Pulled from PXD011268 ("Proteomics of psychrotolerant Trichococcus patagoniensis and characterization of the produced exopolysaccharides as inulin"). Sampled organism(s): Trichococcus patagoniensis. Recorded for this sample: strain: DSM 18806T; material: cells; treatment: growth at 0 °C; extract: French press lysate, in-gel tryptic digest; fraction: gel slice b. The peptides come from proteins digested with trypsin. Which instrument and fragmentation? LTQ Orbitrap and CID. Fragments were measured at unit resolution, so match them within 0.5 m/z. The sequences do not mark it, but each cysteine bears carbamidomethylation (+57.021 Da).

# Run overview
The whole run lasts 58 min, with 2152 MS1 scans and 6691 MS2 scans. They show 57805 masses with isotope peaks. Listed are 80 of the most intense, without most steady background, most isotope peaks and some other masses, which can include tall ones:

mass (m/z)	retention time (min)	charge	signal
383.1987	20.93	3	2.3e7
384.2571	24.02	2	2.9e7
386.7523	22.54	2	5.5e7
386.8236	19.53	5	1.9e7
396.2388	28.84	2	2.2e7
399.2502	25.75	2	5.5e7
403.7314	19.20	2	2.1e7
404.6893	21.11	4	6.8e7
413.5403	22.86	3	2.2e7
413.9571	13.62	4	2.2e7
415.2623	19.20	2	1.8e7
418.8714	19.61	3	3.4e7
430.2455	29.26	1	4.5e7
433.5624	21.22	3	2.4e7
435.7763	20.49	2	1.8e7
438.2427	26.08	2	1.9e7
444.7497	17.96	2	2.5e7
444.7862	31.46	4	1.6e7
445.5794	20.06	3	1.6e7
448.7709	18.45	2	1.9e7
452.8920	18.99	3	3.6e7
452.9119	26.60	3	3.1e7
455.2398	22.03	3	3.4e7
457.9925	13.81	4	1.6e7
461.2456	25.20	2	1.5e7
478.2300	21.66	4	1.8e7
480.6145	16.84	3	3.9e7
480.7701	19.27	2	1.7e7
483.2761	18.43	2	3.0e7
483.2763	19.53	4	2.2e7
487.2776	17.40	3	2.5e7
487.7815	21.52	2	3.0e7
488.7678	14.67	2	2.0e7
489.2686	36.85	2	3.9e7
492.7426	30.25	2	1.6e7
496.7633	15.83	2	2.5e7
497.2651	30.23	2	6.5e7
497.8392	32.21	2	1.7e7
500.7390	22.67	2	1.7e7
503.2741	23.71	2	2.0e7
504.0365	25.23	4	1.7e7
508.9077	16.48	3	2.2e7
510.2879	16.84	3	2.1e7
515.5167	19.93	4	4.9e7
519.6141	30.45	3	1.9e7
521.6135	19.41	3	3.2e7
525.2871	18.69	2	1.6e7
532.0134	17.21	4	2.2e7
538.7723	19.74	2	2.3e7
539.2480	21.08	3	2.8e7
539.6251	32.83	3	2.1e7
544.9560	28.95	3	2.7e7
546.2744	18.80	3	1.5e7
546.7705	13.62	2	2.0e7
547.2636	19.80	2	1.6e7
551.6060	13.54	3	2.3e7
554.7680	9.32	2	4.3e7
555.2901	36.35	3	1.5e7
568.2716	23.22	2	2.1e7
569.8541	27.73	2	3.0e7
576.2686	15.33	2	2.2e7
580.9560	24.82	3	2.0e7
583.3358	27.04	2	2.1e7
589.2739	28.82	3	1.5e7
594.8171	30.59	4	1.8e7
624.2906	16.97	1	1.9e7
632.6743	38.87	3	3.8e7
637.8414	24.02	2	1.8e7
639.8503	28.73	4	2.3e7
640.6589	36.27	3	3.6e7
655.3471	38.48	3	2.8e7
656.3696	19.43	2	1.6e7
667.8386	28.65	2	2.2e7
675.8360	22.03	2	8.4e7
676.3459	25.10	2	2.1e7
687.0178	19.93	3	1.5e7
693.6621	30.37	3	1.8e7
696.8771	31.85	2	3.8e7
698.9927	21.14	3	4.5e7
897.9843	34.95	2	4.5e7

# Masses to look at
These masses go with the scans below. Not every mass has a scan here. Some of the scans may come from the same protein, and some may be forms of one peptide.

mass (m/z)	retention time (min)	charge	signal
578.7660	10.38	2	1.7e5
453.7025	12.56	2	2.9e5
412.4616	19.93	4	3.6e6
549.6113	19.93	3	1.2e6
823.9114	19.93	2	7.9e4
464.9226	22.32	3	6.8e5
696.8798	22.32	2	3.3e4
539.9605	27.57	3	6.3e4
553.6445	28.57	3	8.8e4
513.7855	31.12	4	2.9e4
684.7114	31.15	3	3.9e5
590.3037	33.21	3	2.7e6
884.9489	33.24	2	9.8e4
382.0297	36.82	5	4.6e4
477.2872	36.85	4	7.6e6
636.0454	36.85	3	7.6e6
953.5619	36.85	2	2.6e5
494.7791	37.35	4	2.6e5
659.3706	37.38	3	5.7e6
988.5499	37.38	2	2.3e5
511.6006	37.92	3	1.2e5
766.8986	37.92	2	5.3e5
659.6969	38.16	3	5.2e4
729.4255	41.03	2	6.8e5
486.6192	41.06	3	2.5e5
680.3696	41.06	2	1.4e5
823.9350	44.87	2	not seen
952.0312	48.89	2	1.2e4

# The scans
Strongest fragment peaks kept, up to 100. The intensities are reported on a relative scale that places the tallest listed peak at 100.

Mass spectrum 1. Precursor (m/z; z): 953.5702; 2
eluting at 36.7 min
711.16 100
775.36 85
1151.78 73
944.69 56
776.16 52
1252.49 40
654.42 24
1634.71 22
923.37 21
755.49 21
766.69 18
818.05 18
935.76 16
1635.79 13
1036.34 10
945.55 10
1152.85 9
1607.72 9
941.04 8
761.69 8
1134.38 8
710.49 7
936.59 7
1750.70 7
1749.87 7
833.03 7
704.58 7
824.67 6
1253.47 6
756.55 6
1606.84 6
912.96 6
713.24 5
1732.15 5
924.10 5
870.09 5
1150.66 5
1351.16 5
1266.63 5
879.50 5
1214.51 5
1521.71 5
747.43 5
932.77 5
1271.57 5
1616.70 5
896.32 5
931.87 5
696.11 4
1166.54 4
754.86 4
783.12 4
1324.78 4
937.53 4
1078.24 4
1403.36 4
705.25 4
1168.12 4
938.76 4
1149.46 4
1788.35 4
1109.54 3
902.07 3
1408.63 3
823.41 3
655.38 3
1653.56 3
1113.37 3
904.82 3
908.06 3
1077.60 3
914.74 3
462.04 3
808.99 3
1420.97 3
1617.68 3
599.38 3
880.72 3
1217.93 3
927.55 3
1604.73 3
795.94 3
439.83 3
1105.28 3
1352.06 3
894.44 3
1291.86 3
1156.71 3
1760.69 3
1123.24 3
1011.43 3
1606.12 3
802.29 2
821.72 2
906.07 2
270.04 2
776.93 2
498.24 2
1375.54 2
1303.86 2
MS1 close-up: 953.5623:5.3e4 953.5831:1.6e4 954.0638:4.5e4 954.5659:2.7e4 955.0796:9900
Possible peptides:
1. KIDEIRPLASEVGLLPR, 99%
From: Polyribonucleotide nucleotidyltransferase (pnp, A0A2T5IRH4)
Identified fragments: 711.16: y13(2+); 775.36: y14(2+); 1151.78: y11; 944.69: parent-H2O(2+); 1252.49: b11; 654.42: y6; 1634.71: b15; 923.37: y9-H2O; 755.49: b6; 818.05: b15(2+); 1635.79: b15 iso1; 1036.34: b9; 1152.85: y11 iso1; 1253.47: b11 iso1; 756.55: b6 iso1; 1521.71: b14; 1408.63: b13; 655.38: y6 iso1; 599.38: b5; 498.24: y4

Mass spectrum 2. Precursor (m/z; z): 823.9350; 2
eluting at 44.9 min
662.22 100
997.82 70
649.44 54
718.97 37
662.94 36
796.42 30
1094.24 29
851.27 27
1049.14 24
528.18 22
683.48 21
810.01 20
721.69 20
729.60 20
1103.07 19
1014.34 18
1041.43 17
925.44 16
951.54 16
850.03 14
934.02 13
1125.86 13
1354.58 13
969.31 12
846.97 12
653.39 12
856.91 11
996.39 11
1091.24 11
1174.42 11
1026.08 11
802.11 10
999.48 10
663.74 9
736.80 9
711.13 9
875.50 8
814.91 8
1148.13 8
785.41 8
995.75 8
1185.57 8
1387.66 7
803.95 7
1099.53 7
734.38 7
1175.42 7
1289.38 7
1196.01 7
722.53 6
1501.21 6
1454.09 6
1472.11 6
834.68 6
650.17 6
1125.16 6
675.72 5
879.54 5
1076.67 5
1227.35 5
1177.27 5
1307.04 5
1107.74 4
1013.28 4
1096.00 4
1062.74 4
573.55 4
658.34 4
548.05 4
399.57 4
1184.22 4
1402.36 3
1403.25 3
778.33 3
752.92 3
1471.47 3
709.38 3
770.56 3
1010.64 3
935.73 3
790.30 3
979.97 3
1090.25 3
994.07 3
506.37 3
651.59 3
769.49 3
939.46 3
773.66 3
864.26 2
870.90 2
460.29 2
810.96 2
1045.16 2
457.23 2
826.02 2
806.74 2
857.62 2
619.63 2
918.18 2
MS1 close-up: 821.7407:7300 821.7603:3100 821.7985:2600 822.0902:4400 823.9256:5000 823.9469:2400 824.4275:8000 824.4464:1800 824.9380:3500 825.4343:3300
Possible peptides:
1. [Gln->pyro-Glu]-QVIPTEAEFPYTIR, 95%
From: Polyribonucleotide nucleotidyltransferase (pnp, A0A2T5IRH4)
Identified fragments: 662.22: y11(2+); 649.44: y5; 718.97: y12(2+); 796.42: y6; 851.27: b8; 925.44: y7; 996.39: y8; 814.91: parent-H2O(2+); 778.33: y6-H2O

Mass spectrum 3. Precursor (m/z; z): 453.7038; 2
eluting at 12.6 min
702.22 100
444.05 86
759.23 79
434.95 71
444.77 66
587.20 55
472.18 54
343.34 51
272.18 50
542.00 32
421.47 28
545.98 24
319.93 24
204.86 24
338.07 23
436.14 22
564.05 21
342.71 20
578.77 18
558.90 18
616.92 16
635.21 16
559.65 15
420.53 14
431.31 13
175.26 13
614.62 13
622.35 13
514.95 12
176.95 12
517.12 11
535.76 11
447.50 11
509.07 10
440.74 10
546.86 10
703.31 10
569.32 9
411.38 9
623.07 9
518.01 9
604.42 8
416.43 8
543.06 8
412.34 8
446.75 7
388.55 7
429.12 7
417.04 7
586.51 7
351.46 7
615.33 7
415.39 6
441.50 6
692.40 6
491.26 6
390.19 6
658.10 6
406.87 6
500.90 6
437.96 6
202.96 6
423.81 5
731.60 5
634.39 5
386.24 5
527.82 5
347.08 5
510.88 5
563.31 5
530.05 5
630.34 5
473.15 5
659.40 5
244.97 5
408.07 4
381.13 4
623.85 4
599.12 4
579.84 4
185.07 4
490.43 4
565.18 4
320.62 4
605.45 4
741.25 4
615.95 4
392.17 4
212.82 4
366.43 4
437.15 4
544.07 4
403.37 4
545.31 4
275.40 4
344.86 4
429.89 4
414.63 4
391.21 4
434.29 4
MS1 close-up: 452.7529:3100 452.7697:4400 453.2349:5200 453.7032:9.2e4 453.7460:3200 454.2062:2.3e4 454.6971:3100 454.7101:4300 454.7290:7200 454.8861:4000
Possible peptides:
1. FGDDEAPR, 99%
From: GTPase Obg (obg, A0A2T5IKC8)
Identified fragments: 702.22: y6; 759.23: y7; 434.95: b4; 444.77: parent-H2O(2+); 587.20: y5; 472.18: y4; 343.34: y3; 272.18: y2; 319.93: b3; 204.86: b2; 436.14: b4 iso1; 564.05: b5; 635.21: b6; 176.95: a2; 703.31: y6 iso1; 417.04: b4-H2O; 473.15: y4 iso1; 565.18: b5 iso1; 741.25: y7-H2O

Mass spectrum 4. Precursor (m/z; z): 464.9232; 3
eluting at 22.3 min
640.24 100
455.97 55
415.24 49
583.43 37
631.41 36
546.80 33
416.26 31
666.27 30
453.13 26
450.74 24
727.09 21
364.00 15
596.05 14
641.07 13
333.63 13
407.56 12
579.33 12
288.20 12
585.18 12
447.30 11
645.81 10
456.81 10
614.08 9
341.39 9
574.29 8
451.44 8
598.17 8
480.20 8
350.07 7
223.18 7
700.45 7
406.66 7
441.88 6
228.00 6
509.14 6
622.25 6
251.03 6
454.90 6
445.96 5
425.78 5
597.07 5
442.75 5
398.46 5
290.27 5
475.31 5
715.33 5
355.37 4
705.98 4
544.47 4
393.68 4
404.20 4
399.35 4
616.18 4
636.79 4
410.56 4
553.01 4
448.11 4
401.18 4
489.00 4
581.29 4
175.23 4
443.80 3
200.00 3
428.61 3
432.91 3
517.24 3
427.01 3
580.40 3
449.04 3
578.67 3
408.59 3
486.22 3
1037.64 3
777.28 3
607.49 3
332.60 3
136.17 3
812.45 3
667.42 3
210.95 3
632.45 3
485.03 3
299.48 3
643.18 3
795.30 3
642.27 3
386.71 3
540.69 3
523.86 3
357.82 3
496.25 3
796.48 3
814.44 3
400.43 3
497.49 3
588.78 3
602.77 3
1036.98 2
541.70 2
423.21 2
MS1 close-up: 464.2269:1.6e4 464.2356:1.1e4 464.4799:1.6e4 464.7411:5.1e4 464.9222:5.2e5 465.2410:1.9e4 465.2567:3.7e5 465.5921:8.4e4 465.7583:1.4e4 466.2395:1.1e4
Possible peptides:
1. INKELESYQLR, 99%
From: GTPase Obg (obg, A0A2T5IKC8)
Identified fragments: 640.24: y10(2+); 583.43: y9(2+); 631.41: y10-H2O(2+); 416.26: y3; 666.27: y5; 364.00: b6(2+); 333.63: y5(2+); 407.56: b7(2+); 579.33: y4; 288.20: y2; 574.29: y9-H2O(2+); 580.40: y4 iso1; 136.17: imm Y; 667.42: y5 iso1; 795.30: y6; 814.44: b7

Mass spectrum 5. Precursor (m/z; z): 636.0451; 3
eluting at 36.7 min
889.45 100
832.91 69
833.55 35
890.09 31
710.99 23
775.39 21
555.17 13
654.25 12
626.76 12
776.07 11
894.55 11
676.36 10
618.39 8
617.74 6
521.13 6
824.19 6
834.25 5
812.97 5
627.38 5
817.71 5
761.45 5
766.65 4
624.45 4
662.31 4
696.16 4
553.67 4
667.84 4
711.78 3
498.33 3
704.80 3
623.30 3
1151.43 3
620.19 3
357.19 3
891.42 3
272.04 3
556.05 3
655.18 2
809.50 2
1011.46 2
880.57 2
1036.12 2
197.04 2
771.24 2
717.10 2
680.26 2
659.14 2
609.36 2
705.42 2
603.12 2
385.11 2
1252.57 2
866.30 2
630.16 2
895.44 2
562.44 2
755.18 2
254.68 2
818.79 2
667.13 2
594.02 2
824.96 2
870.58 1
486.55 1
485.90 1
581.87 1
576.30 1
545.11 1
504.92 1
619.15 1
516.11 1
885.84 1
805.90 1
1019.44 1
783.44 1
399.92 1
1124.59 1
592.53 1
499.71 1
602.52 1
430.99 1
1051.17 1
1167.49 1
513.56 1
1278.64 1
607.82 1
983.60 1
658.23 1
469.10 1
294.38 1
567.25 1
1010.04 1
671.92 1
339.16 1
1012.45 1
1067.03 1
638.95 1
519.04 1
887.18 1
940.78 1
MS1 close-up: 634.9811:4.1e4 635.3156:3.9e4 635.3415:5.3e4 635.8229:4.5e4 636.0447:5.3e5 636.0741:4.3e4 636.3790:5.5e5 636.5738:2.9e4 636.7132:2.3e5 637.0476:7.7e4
Same neutral mass as scan 1, in a different charge state and at about the same time. The peaks in common include that scan's y4, y13(2+) and y14(2+).
Possible peptides:
1. KIDEIRPLASEVGLLPR, 99%
From: Polyribonucleotide nucleotidyltransferase (pnp, A0A2T5IRH4)
Identified fragments: 889.45: y16(2+); 832.91: y15(2+); 710.99: y13(2+); 775.39: y14(2+); 555.17: y5; 654.25: y6 or y12(2+); 626.76: b11(2+); 676.36: b12(2+); 761.45: b14(2+); 498.33: y4; 704.80: b13(2+); 357.19: b3; 272.04: y2; 556.05: y5 iso1; 880.57: y16-H2O(2+)

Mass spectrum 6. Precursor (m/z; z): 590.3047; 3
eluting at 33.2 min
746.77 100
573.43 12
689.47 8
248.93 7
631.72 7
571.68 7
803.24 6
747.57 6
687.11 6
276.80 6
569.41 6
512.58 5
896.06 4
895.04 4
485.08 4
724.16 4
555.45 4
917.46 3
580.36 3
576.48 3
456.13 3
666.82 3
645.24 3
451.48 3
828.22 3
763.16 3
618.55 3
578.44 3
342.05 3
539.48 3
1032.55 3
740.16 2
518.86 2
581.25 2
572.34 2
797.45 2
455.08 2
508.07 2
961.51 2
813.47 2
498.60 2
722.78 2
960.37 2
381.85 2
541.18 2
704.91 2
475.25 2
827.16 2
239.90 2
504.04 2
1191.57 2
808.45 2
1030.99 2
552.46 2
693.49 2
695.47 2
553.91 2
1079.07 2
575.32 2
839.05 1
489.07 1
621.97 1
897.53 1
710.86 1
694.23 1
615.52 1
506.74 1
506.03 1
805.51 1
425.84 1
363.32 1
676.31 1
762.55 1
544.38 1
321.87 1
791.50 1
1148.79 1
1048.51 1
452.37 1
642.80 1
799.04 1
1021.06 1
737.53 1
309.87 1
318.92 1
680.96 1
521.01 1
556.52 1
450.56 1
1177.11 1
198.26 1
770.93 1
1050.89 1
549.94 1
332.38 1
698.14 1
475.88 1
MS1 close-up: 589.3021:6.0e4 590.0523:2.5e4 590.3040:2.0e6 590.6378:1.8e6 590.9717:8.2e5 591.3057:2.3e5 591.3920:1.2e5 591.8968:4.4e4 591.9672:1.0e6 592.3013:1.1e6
Possible peptides:
1. YLDDANFAQISKEVR, 99%
From: Polyribonucleotide nucleotidyltransferase (pnp, A0A2T5IRH4)
Identified fragments: 746.77: y13(2+); 689.47: y12(2+); 576.48: b10(2+); 618.55: y5; 578.44: b5; 539.48: y9(2+)

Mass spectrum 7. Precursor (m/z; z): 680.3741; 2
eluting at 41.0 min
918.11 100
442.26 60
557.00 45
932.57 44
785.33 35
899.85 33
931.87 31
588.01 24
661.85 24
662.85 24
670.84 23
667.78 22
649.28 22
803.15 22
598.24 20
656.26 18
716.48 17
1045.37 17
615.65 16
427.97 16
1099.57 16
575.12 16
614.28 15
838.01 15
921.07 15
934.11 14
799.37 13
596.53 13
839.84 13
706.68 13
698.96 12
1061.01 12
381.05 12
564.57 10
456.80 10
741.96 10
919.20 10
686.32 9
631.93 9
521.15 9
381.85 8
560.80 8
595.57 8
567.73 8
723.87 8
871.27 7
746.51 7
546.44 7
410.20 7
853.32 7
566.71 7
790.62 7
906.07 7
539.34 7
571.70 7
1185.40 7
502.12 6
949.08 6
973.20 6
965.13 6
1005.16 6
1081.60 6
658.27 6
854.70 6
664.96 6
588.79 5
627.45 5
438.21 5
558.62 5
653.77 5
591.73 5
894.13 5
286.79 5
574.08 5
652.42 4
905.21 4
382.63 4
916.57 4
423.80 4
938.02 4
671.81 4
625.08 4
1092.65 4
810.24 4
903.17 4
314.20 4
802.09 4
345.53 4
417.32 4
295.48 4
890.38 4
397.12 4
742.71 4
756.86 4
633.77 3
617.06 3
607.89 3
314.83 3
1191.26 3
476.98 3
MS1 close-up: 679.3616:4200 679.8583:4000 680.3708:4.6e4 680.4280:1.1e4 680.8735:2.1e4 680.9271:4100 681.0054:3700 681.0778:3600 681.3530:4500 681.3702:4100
Possible peptides:
1. GGSIIFEVDPGLR, 99%
From: GTPase Obg (obg, A0A2T5IKC8)
Identified fragments: 918.11: b9; 442.26: y4; 557.00: y5; 932.57: y8; 785.33: y7; 803.15: b8; 656.26: y6; 1045.37: y9; 427.97: b5; 575.12: b6; 919.20: b9 iso1; 686.32: b7-H2O; 410.20: b5-H2O; 1185.40: b12

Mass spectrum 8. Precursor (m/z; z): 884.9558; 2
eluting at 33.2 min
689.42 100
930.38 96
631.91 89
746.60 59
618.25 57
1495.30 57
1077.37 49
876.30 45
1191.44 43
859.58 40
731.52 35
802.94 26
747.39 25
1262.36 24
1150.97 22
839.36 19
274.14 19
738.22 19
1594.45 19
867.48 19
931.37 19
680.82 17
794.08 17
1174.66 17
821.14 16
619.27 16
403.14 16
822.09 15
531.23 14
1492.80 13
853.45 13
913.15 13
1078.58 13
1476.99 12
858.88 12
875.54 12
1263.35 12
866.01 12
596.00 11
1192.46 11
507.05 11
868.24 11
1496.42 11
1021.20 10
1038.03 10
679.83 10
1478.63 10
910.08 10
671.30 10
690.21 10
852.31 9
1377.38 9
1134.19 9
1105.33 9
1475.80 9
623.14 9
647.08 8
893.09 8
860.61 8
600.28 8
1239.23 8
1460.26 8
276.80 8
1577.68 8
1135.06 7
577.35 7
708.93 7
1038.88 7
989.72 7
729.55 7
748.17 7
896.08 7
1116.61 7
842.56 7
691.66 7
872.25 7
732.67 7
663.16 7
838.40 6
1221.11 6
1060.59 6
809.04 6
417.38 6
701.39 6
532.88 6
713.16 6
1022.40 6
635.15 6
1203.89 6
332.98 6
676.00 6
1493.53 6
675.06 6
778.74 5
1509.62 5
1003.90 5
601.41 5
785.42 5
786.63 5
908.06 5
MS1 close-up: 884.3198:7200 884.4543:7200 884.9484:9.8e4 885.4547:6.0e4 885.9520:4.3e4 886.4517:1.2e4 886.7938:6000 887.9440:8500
The same neutral mass as scan 6, in a different charge state and at about the same time. Recurring here: scan 6's y5, y12(2+) and y13(2+).
Possible peptides:
1. YLDDANFAQISKEVR, 99%
From: Polyribonucleotide nucleotidyltransferase (pnp, A0A2T5IRH4)
Identified fragments: 689.42: y12(2+); 930.38: y8; 631.91: y11(2+); 746.60: y13(2+); 618.25: y5; 1495.30: b13; 1077.37: y9; 1191.44: y10; 859.58: y7; 731.52: y6; 1262.36: y11; 839.36: b7; 274.14: y2; 1594.45: b14; 931.37: y8 iso1; 821.14: b7-H2O; 619.27: y5 iso1; 403.14: y3; 531.23: y4; 1492.80: y13; 1263.35: y11 iso1; 1192.46: y10 iso1; 507.05: b4; 1496.42: b13 iso1; 1021.20: b9-NH3; 1478.63: b13-NH3; 910.08: b8; 1377.38: y12; 893.09: b8-NH3; 860.61: y7 iso1; 600.28: y5-H2O; 1577.68: b14-NH3; 732.67: y6 iso1; 1060.59: y9-NH3; 713.16: y6-H2O; 1022.40: b9-NH3 iso1; 675.06: b6-NH3

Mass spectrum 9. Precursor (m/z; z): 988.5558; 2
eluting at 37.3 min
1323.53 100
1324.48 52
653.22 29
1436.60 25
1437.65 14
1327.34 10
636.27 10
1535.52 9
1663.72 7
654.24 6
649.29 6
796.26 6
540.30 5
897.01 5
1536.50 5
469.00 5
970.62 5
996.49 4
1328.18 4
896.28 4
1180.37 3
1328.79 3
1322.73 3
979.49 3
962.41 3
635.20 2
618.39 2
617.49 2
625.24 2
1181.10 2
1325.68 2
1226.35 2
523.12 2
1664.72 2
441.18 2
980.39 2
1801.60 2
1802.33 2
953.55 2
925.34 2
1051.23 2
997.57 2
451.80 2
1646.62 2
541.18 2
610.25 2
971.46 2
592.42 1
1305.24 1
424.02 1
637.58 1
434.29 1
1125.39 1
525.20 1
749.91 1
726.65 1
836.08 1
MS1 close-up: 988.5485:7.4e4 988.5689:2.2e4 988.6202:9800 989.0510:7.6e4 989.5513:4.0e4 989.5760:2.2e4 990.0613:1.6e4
Relative to scan 2, this peptide measures about 329.24 Da heavier. The peaks in common include scan 2's y5, y6, y7 and y8. Shifted by that mass: scan 2's b8 to 1180.37 (b11 here).
Possible peptides:
1. ALKQVIPTEAEFPYTIR, 99%
From: Polyribonucleotide nucleotidyltransferase (pnp, A0A2T5IRH4)
Identified fragments: 1323.53: y11; 1324.48: y11 iso1; 653.22: b6; 1436.60: y12; 1437.65: y12 iso1; 1327.34: b12; 636.27: b6-NH3; 1535.52: y13; 1663.72: y14; 654.24: b6 iso1; 649.29: y5; 796.26: y6; 540.30: b5; 1536.50: y13 iso1; 996.49: y8; 1328.18: b12 iso1; 896.28: y15(2+); 1180.37: b11; 962.41: b9-H2O; 635.20: b6-H2O; 625.24: a6; 1226.35: y10; 523.12: b5-NH3; 1664.72: y14 iso1; 441.18: b4; 925.34: y7; 997.57: y8 iso1; 541.18: b5 iso1

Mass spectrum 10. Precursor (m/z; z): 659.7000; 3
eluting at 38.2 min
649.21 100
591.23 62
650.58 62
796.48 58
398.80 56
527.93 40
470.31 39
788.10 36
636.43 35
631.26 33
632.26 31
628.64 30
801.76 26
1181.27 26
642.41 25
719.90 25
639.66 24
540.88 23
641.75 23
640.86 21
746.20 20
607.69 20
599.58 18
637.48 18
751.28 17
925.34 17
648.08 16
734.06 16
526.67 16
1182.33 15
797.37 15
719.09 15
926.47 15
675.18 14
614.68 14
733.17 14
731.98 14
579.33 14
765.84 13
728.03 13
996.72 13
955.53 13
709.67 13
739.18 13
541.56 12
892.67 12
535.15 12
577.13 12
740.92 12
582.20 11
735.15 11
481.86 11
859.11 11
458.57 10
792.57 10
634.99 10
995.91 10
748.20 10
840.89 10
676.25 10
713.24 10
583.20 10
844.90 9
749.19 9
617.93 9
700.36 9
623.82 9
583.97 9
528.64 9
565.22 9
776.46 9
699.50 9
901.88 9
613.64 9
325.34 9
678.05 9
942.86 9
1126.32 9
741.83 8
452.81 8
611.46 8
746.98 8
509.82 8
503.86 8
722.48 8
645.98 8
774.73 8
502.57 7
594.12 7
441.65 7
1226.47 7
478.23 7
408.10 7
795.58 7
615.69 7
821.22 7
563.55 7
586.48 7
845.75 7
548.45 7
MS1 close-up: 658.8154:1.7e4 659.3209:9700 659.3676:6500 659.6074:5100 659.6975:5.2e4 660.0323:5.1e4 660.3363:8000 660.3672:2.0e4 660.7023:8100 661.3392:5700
Relative to scan 9, this peptide measures about 0.98 Da heavier. The peaks in common include scan 9's y5, y6, y7 and y10.
Possible peptides:
1. ALKQ[Deamidated]VIPTEAEFPYTIR, 90%
From: Polyribonucleotide nucleotidyltransferase (pnp, A0A2T5IRH4)
Identified fragments: 649.21: y5; 591.23: b11(2+); 796.48: y6; 398.80: y6(2+); 751.28: b7; 925.34: y7; 526.67: b10(2+); 797.37: y6 iso1; 535.15: y4-NH3; 713.24: b13(2+); 901.88: b16(2+); 613.64: y10(2+); 1226.47: y10; 563.55: y9(2+)

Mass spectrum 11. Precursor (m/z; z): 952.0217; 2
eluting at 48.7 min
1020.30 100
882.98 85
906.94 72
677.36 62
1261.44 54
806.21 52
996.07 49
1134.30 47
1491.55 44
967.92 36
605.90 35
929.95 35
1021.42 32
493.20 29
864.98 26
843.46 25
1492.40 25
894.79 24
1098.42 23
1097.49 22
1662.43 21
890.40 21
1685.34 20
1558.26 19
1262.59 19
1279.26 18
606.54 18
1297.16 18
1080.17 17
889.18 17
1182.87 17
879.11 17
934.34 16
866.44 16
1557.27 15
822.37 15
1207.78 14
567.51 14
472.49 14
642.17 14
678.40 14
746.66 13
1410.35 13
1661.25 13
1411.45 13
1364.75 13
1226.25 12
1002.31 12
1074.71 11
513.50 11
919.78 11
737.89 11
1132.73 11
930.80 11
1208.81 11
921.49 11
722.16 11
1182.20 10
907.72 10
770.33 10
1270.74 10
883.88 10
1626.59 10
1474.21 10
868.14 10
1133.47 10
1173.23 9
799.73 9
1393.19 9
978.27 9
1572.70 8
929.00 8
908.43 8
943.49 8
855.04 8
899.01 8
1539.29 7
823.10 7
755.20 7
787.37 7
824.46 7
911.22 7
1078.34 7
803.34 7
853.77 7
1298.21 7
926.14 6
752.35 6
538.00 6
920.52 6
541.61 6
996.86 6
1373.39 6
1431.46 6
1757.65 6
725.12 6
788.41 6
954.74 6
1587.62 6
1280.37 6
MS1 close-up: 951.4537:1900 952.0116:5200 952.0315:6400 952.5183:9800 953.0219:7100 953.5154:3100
Possible peptides:
1. IQGITEQILTEALM[Oxidation]QAK, 99%
From: Polyribonucleotide nucleotidyltransferase (pnp, A0A2T5IRH4)
Identified fragments: 1020.30: y9; 677.36: y6; 1261.44: y11; 806.21: y7; 1491.55: y13; 605.90: y5; 1021.42: y9 iso1; 493.20: y4; 1492.40: y13 iso1; 1097.49: b10; 1262.59: y11 iso1; 889.18: y8-H2O; 642.17: b6; 678.40: y6 iso1; 1002.31: y9-H2O; 770.33: b7; 1133.47: y10; 978.27: b9-H2O; 752.35: b7-H2O; 1373.39: y12-NH3; 1587.62: y14-NH3

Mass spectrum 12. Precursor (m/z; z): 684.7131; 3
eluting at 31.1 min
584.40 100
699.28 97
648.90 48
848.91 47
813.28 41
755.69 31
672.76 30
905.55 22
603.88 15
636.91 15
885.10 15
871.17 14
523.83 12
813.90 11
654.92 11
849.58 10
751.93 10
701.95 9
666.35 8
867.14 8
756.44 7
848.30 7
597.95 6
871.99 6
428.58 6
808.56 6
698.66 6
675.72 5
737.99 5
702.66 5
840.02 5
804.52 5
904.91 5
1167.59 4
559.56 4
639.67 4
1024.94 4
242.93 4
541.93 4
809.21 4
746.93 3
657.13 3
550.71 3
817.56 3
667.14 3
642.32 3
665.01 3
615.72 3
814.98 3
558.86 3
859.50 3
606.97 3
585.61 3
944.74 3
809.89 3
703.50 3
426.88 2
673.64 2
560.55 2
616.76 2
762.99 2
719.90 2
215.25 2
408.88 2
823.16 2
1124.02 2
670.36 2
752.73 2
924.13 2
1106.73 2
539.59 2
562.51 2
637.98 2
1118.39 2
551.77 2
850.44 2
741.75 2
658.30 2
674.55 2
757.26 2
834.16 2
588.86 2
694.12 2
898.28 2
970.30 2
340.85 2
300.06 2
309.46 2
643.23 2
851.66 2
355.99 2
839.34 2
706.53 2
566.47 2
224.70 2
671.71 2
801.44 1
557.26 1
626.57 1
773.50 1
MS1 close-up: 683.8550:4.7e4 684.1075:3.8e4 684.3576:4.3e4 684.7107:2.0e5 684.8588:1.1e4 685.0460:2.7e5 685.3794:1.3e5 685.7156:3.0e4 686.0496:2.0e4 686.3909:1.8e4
Possible peptides:
1. ELIADLTEPGQQAVVAKGGR, 90%
From: GTPase Obg (obg, A0A2T5IKC8)
Identified fragments: 584.40: y12(2+) or b11(2+); 699.28: y14(2+); 648.90: y13(2+); 848.91: y17(2+); 813.28: y16(2+); 755.69: y15(2+); 905.55: y18(2+); 603.88: y18(3+); 636.91: b6-H2O; 885.10: b8 or y9; 523.83: b5-H2O; 654.92: b6; 242.93: b2; 541.93: b5; 426.88: b4; 637.98: b6-H2O iso1

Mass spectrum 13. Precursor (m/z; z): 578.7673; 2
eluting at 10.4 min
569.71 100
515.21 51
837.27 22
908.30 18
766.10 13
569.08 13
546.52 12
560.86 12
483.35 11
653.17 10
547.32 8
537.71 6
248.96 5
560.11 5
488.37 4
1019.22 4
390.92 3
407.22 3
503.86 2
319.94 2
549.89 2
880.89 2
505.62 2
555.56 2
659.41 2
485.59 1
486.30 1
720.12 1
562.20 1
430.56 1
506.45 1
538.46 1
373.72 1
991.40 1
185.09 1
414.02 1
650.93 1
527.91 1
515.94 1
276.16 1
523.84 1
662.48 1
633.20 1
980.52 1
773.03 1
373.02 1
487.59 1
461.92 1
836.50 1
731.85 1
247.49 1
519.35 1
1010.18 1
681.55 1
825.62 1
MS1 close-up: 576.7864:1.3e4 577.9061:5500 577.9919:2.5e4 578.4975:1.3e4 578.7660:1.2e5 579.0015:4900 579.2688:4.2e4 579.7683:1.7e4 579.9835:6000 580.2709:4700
Possible peptides:
1. M[Oxidation]TAAIM[Oxidation]TEEK, 99%
From: Polyribonucleotide nucleotidyltransferase (pnp, A0A2T5IRH4)
Identified fragments: 569.71: parent-H2O(2+); 837.27: y7; 908.30: y8; 766.10: y6; 653.17: y5; 248.96: b2; 390.92: b4; 503.86: b5

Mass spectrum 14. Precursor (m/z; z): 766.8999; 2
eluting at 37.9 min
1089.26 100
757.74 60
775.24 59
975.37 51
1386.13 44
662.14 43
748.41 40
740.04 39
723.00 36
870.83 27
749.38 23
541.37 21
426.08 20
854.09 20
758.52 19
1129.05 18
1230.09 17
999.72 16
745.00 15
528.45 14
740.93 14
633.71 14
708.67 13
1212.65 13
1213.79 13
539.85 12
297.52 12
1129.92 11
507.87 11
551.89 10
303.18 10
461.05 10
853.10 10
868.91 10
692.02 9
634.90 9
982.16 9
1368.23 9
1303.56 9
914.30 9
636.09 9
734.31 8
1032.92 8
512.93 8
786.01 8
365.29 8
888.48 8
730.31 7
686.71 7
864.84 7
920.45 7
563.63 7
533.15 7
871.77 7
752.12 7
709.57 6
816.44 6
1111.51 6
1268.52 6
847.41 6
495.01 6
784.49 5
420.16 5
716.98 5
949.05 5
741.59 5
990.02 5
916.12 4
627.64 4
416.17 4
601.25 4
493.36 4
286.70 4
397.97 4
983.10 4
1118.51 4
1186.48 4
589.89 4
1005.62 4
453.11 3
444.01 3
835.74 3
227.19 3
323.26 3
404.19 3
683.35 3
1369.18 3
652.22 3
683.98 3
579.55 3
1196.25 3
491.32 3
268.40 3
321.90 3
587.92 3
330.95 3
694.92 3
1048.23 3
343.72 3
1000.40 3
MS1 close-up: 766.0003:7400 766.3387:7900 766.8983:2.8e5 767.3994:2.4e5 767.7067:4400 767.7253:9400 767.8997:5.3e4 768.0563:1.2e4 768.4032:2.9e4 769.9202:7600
Possible peptides:
1. GGDTINSIIEETGVK, 99%
From: Polyribonucleotide nucleotidyltransferase (pnp, A0A2T5IRH4)
Identified fragments: 1089.26: y10; 757.74: parent-H2O(2+); 775.24: y7; 975.37: y9; 662.14: y6; 740.04: b8-H2O; 426.08: b5-H2O; 740.93: b8-H2O iso1; 303.18: y3; 1303.56: y12; 888.48: y8; 533.15: y5; 416.17: a5; 444.01: b5; 404.19: y4; 652.22: y12(2+); 330.95: b4; 1000.40: b10

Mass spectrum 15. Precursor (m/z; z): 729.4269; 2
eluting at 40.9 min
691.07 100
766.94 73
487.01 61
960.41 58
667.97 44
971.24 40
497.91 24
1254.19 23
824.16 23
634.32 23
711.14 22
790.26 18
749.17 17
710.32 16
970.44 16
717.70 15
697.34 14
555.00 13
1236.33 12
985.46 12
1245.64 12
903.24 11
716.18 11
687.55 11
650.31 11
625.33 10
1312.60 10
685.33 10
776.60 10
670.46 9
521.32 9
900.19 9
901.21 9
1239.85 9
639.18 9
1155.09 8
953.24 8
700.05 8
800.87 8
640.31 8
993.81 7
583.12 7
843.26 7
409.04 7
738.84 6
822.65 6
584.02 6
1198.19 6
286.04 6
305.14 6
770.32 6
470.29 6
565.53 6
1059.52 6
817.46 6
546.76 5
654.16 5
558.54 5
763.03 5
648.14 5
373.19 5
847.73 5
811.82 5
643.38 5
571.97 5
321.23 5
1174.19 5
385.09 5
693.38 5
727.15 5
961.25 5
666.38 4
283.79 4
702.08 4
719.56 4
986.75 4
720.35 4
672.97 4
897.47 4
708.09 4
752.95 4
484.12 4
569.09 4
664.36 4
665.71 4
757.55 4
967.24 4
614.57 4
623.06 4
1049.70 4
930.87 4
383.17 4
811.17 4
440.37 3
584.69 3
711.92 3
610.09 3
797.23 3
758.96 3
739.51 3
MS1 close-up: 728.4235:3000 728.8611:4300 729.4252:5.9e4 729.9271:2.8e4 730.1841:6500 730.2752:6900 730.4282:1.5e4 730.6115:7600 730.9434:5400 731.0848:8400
Possible peptides:
1. VIADVGLVGFPSVGK, 99%
From: GTPase Obg (obg, A0A2T5IKC8)
Identified fragments: 691.07: y7; 487.01: y5; 960.41: y10; 667.97: b7; 971.24: b10; 497.91: b5; 824.16: b9; 634.32: y6; 790.26: y8; 749.17: b8-H2O; 555.00: b6; 1236.33: b13-H2O; 1245.64: y13; 903.24: y9; 953.24: b10-H2O; 961.25: y10 iso1; 283.79: b3

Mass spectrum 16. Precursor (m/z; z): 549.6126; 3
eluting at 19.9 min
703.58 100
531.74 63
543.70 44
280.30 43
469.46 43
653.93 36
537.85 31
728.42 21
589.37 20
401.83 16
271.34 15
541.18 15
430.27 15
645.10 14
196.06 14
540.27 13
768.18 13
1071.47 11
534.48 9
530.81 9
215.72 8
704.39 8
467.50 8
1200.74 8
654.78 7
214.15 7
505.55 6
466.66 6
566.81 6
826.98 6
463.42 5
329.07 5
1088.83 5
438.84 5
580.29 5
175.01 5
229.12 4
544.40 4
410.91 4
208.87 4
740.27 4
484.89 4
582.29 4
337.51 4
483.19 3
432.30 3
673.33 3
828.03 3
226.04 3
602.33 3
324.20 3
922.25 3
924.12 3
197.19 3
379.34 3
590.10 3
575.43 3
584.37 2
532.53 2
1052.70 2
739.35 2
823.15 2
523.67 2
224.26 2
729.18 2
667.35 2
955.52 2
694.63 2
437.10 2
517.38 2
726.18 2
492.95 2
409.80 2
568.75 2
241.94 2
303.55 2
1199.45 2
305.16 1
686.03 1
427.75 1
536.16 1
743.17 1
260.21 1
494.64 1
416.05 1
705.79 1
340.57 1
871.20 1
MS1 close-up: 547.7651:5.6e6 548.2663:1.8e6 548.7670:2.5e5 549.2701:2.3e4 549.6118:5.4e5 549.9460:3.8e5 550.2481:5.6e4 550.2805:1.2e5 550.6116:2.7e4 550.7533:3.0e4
Possible peptides:
1. QIVEDMEKDEVRR, 99%
From: Polyribonucleotide nucleotidyltransferase (pnp, A0A2T5IRH4)
Identified fragments: 703.58: y11(2+); 531.74: y8(2+); 543.70: parent-H2O(3+); 280.30: y4(2+); 469.46: y11(3+); 653.93: y10(2+); 589.37: y9(2+); 401.83: y6(2+); 541.18: y4-H2O; 430.27: y3; 645.10: y10-H2O(2+) or y10-NH3(2+); 1071.47: b9-NH3; 215.72: y3(2+); 214.15: a2; 175.01: y1; 324.20: b3-NH3

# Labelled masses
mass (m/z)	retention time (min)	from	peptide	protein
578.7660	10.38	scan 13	M[Oxidation]TAAIM[Oxidation]TEEK	pnp
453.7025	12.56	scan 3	FGDDEAPR	obg
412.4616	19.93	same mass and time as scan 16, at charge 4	QIVEDMEKDEVRR	pnp
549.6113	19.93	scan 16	QIVEDMEKDEVRR	pnp
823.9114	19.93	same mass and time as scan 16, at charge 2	QIVEDMEKDEVRR	pnp
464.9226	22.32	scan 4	INKELESYQLR	obg
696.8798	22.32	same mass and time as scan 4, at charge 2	INKELESYQLR	obg
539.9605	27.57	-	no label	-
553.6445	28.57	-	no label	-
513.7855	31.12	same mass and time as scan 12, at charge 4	ELIADLTEPGQQAVVAKGGR	obg
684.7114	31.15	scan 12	ELIADLTEPGQQAVVAKGGR	obg
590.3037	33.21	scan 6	YLDDANFAQISKEVR	pnp
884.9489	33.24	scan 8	YLDDANFAQISKEVR	pnp
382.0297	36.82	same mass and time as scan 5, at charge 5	KIDEIRPLASEVGLLPR	pnp
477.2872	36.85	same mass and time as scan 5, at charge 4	KIDEIRPLASEVGLLPR	pnp
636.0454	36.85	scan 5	KIDEIRPLASEVGLLPR	pnp
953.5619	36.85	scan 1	KIDEIRPLASEVGLLPR	pnp
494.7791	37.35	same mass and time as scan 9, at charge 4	ALKQVIPTEAEFPYTIR	pnp
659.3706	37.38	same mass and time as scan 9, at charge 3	ALKQVIPTEAEFPYTIR	pnp
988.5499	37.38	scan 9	ALKQVIPTEAEFPYTIR	pnp
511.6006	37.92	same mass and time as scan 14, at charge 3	GGDTINSIIEETGVK	pnp
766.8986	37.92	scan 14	GGDTINSIIEETGVK	pnp
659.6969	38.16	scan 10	ALKQ[Deamidated]VIPTEAEFPYTIR	pnp
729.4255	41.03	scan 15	VIADVGLVGFPSVGK	obg
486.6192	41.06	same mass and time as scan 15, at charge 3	VIADVGLVGFPSVGK	obg
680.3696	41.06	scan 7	GGSIIFEVDPGLR	obg
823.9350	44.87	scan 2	[Gln->pyro-Glu]-QVIPTEAEFPYTIR	pnp
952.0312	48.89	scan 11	IQGITEQILTEALM[Oxidation]QAK	pnp

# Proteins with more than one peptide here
- Scans 1, 2, 5, 6, 8, 9, 10, 11, 13, 14 and 16: 8 peptides of Polyribonucleotide nucleotidyltransferase (pnp, A0A2T5IRH4). These scans cover residues 253-262, 284-311, 324-340, 414-430, 515-531 and 576-590 of its 702 residues.
- Scans 3, 4, 7, 12 and 15: 5 peptides of GTPase Obg (obg, A0A2T5IKC8). These scans cover residues 43-55, 104-123, 159-173, 263-273 and 306-313 of its 435 residues.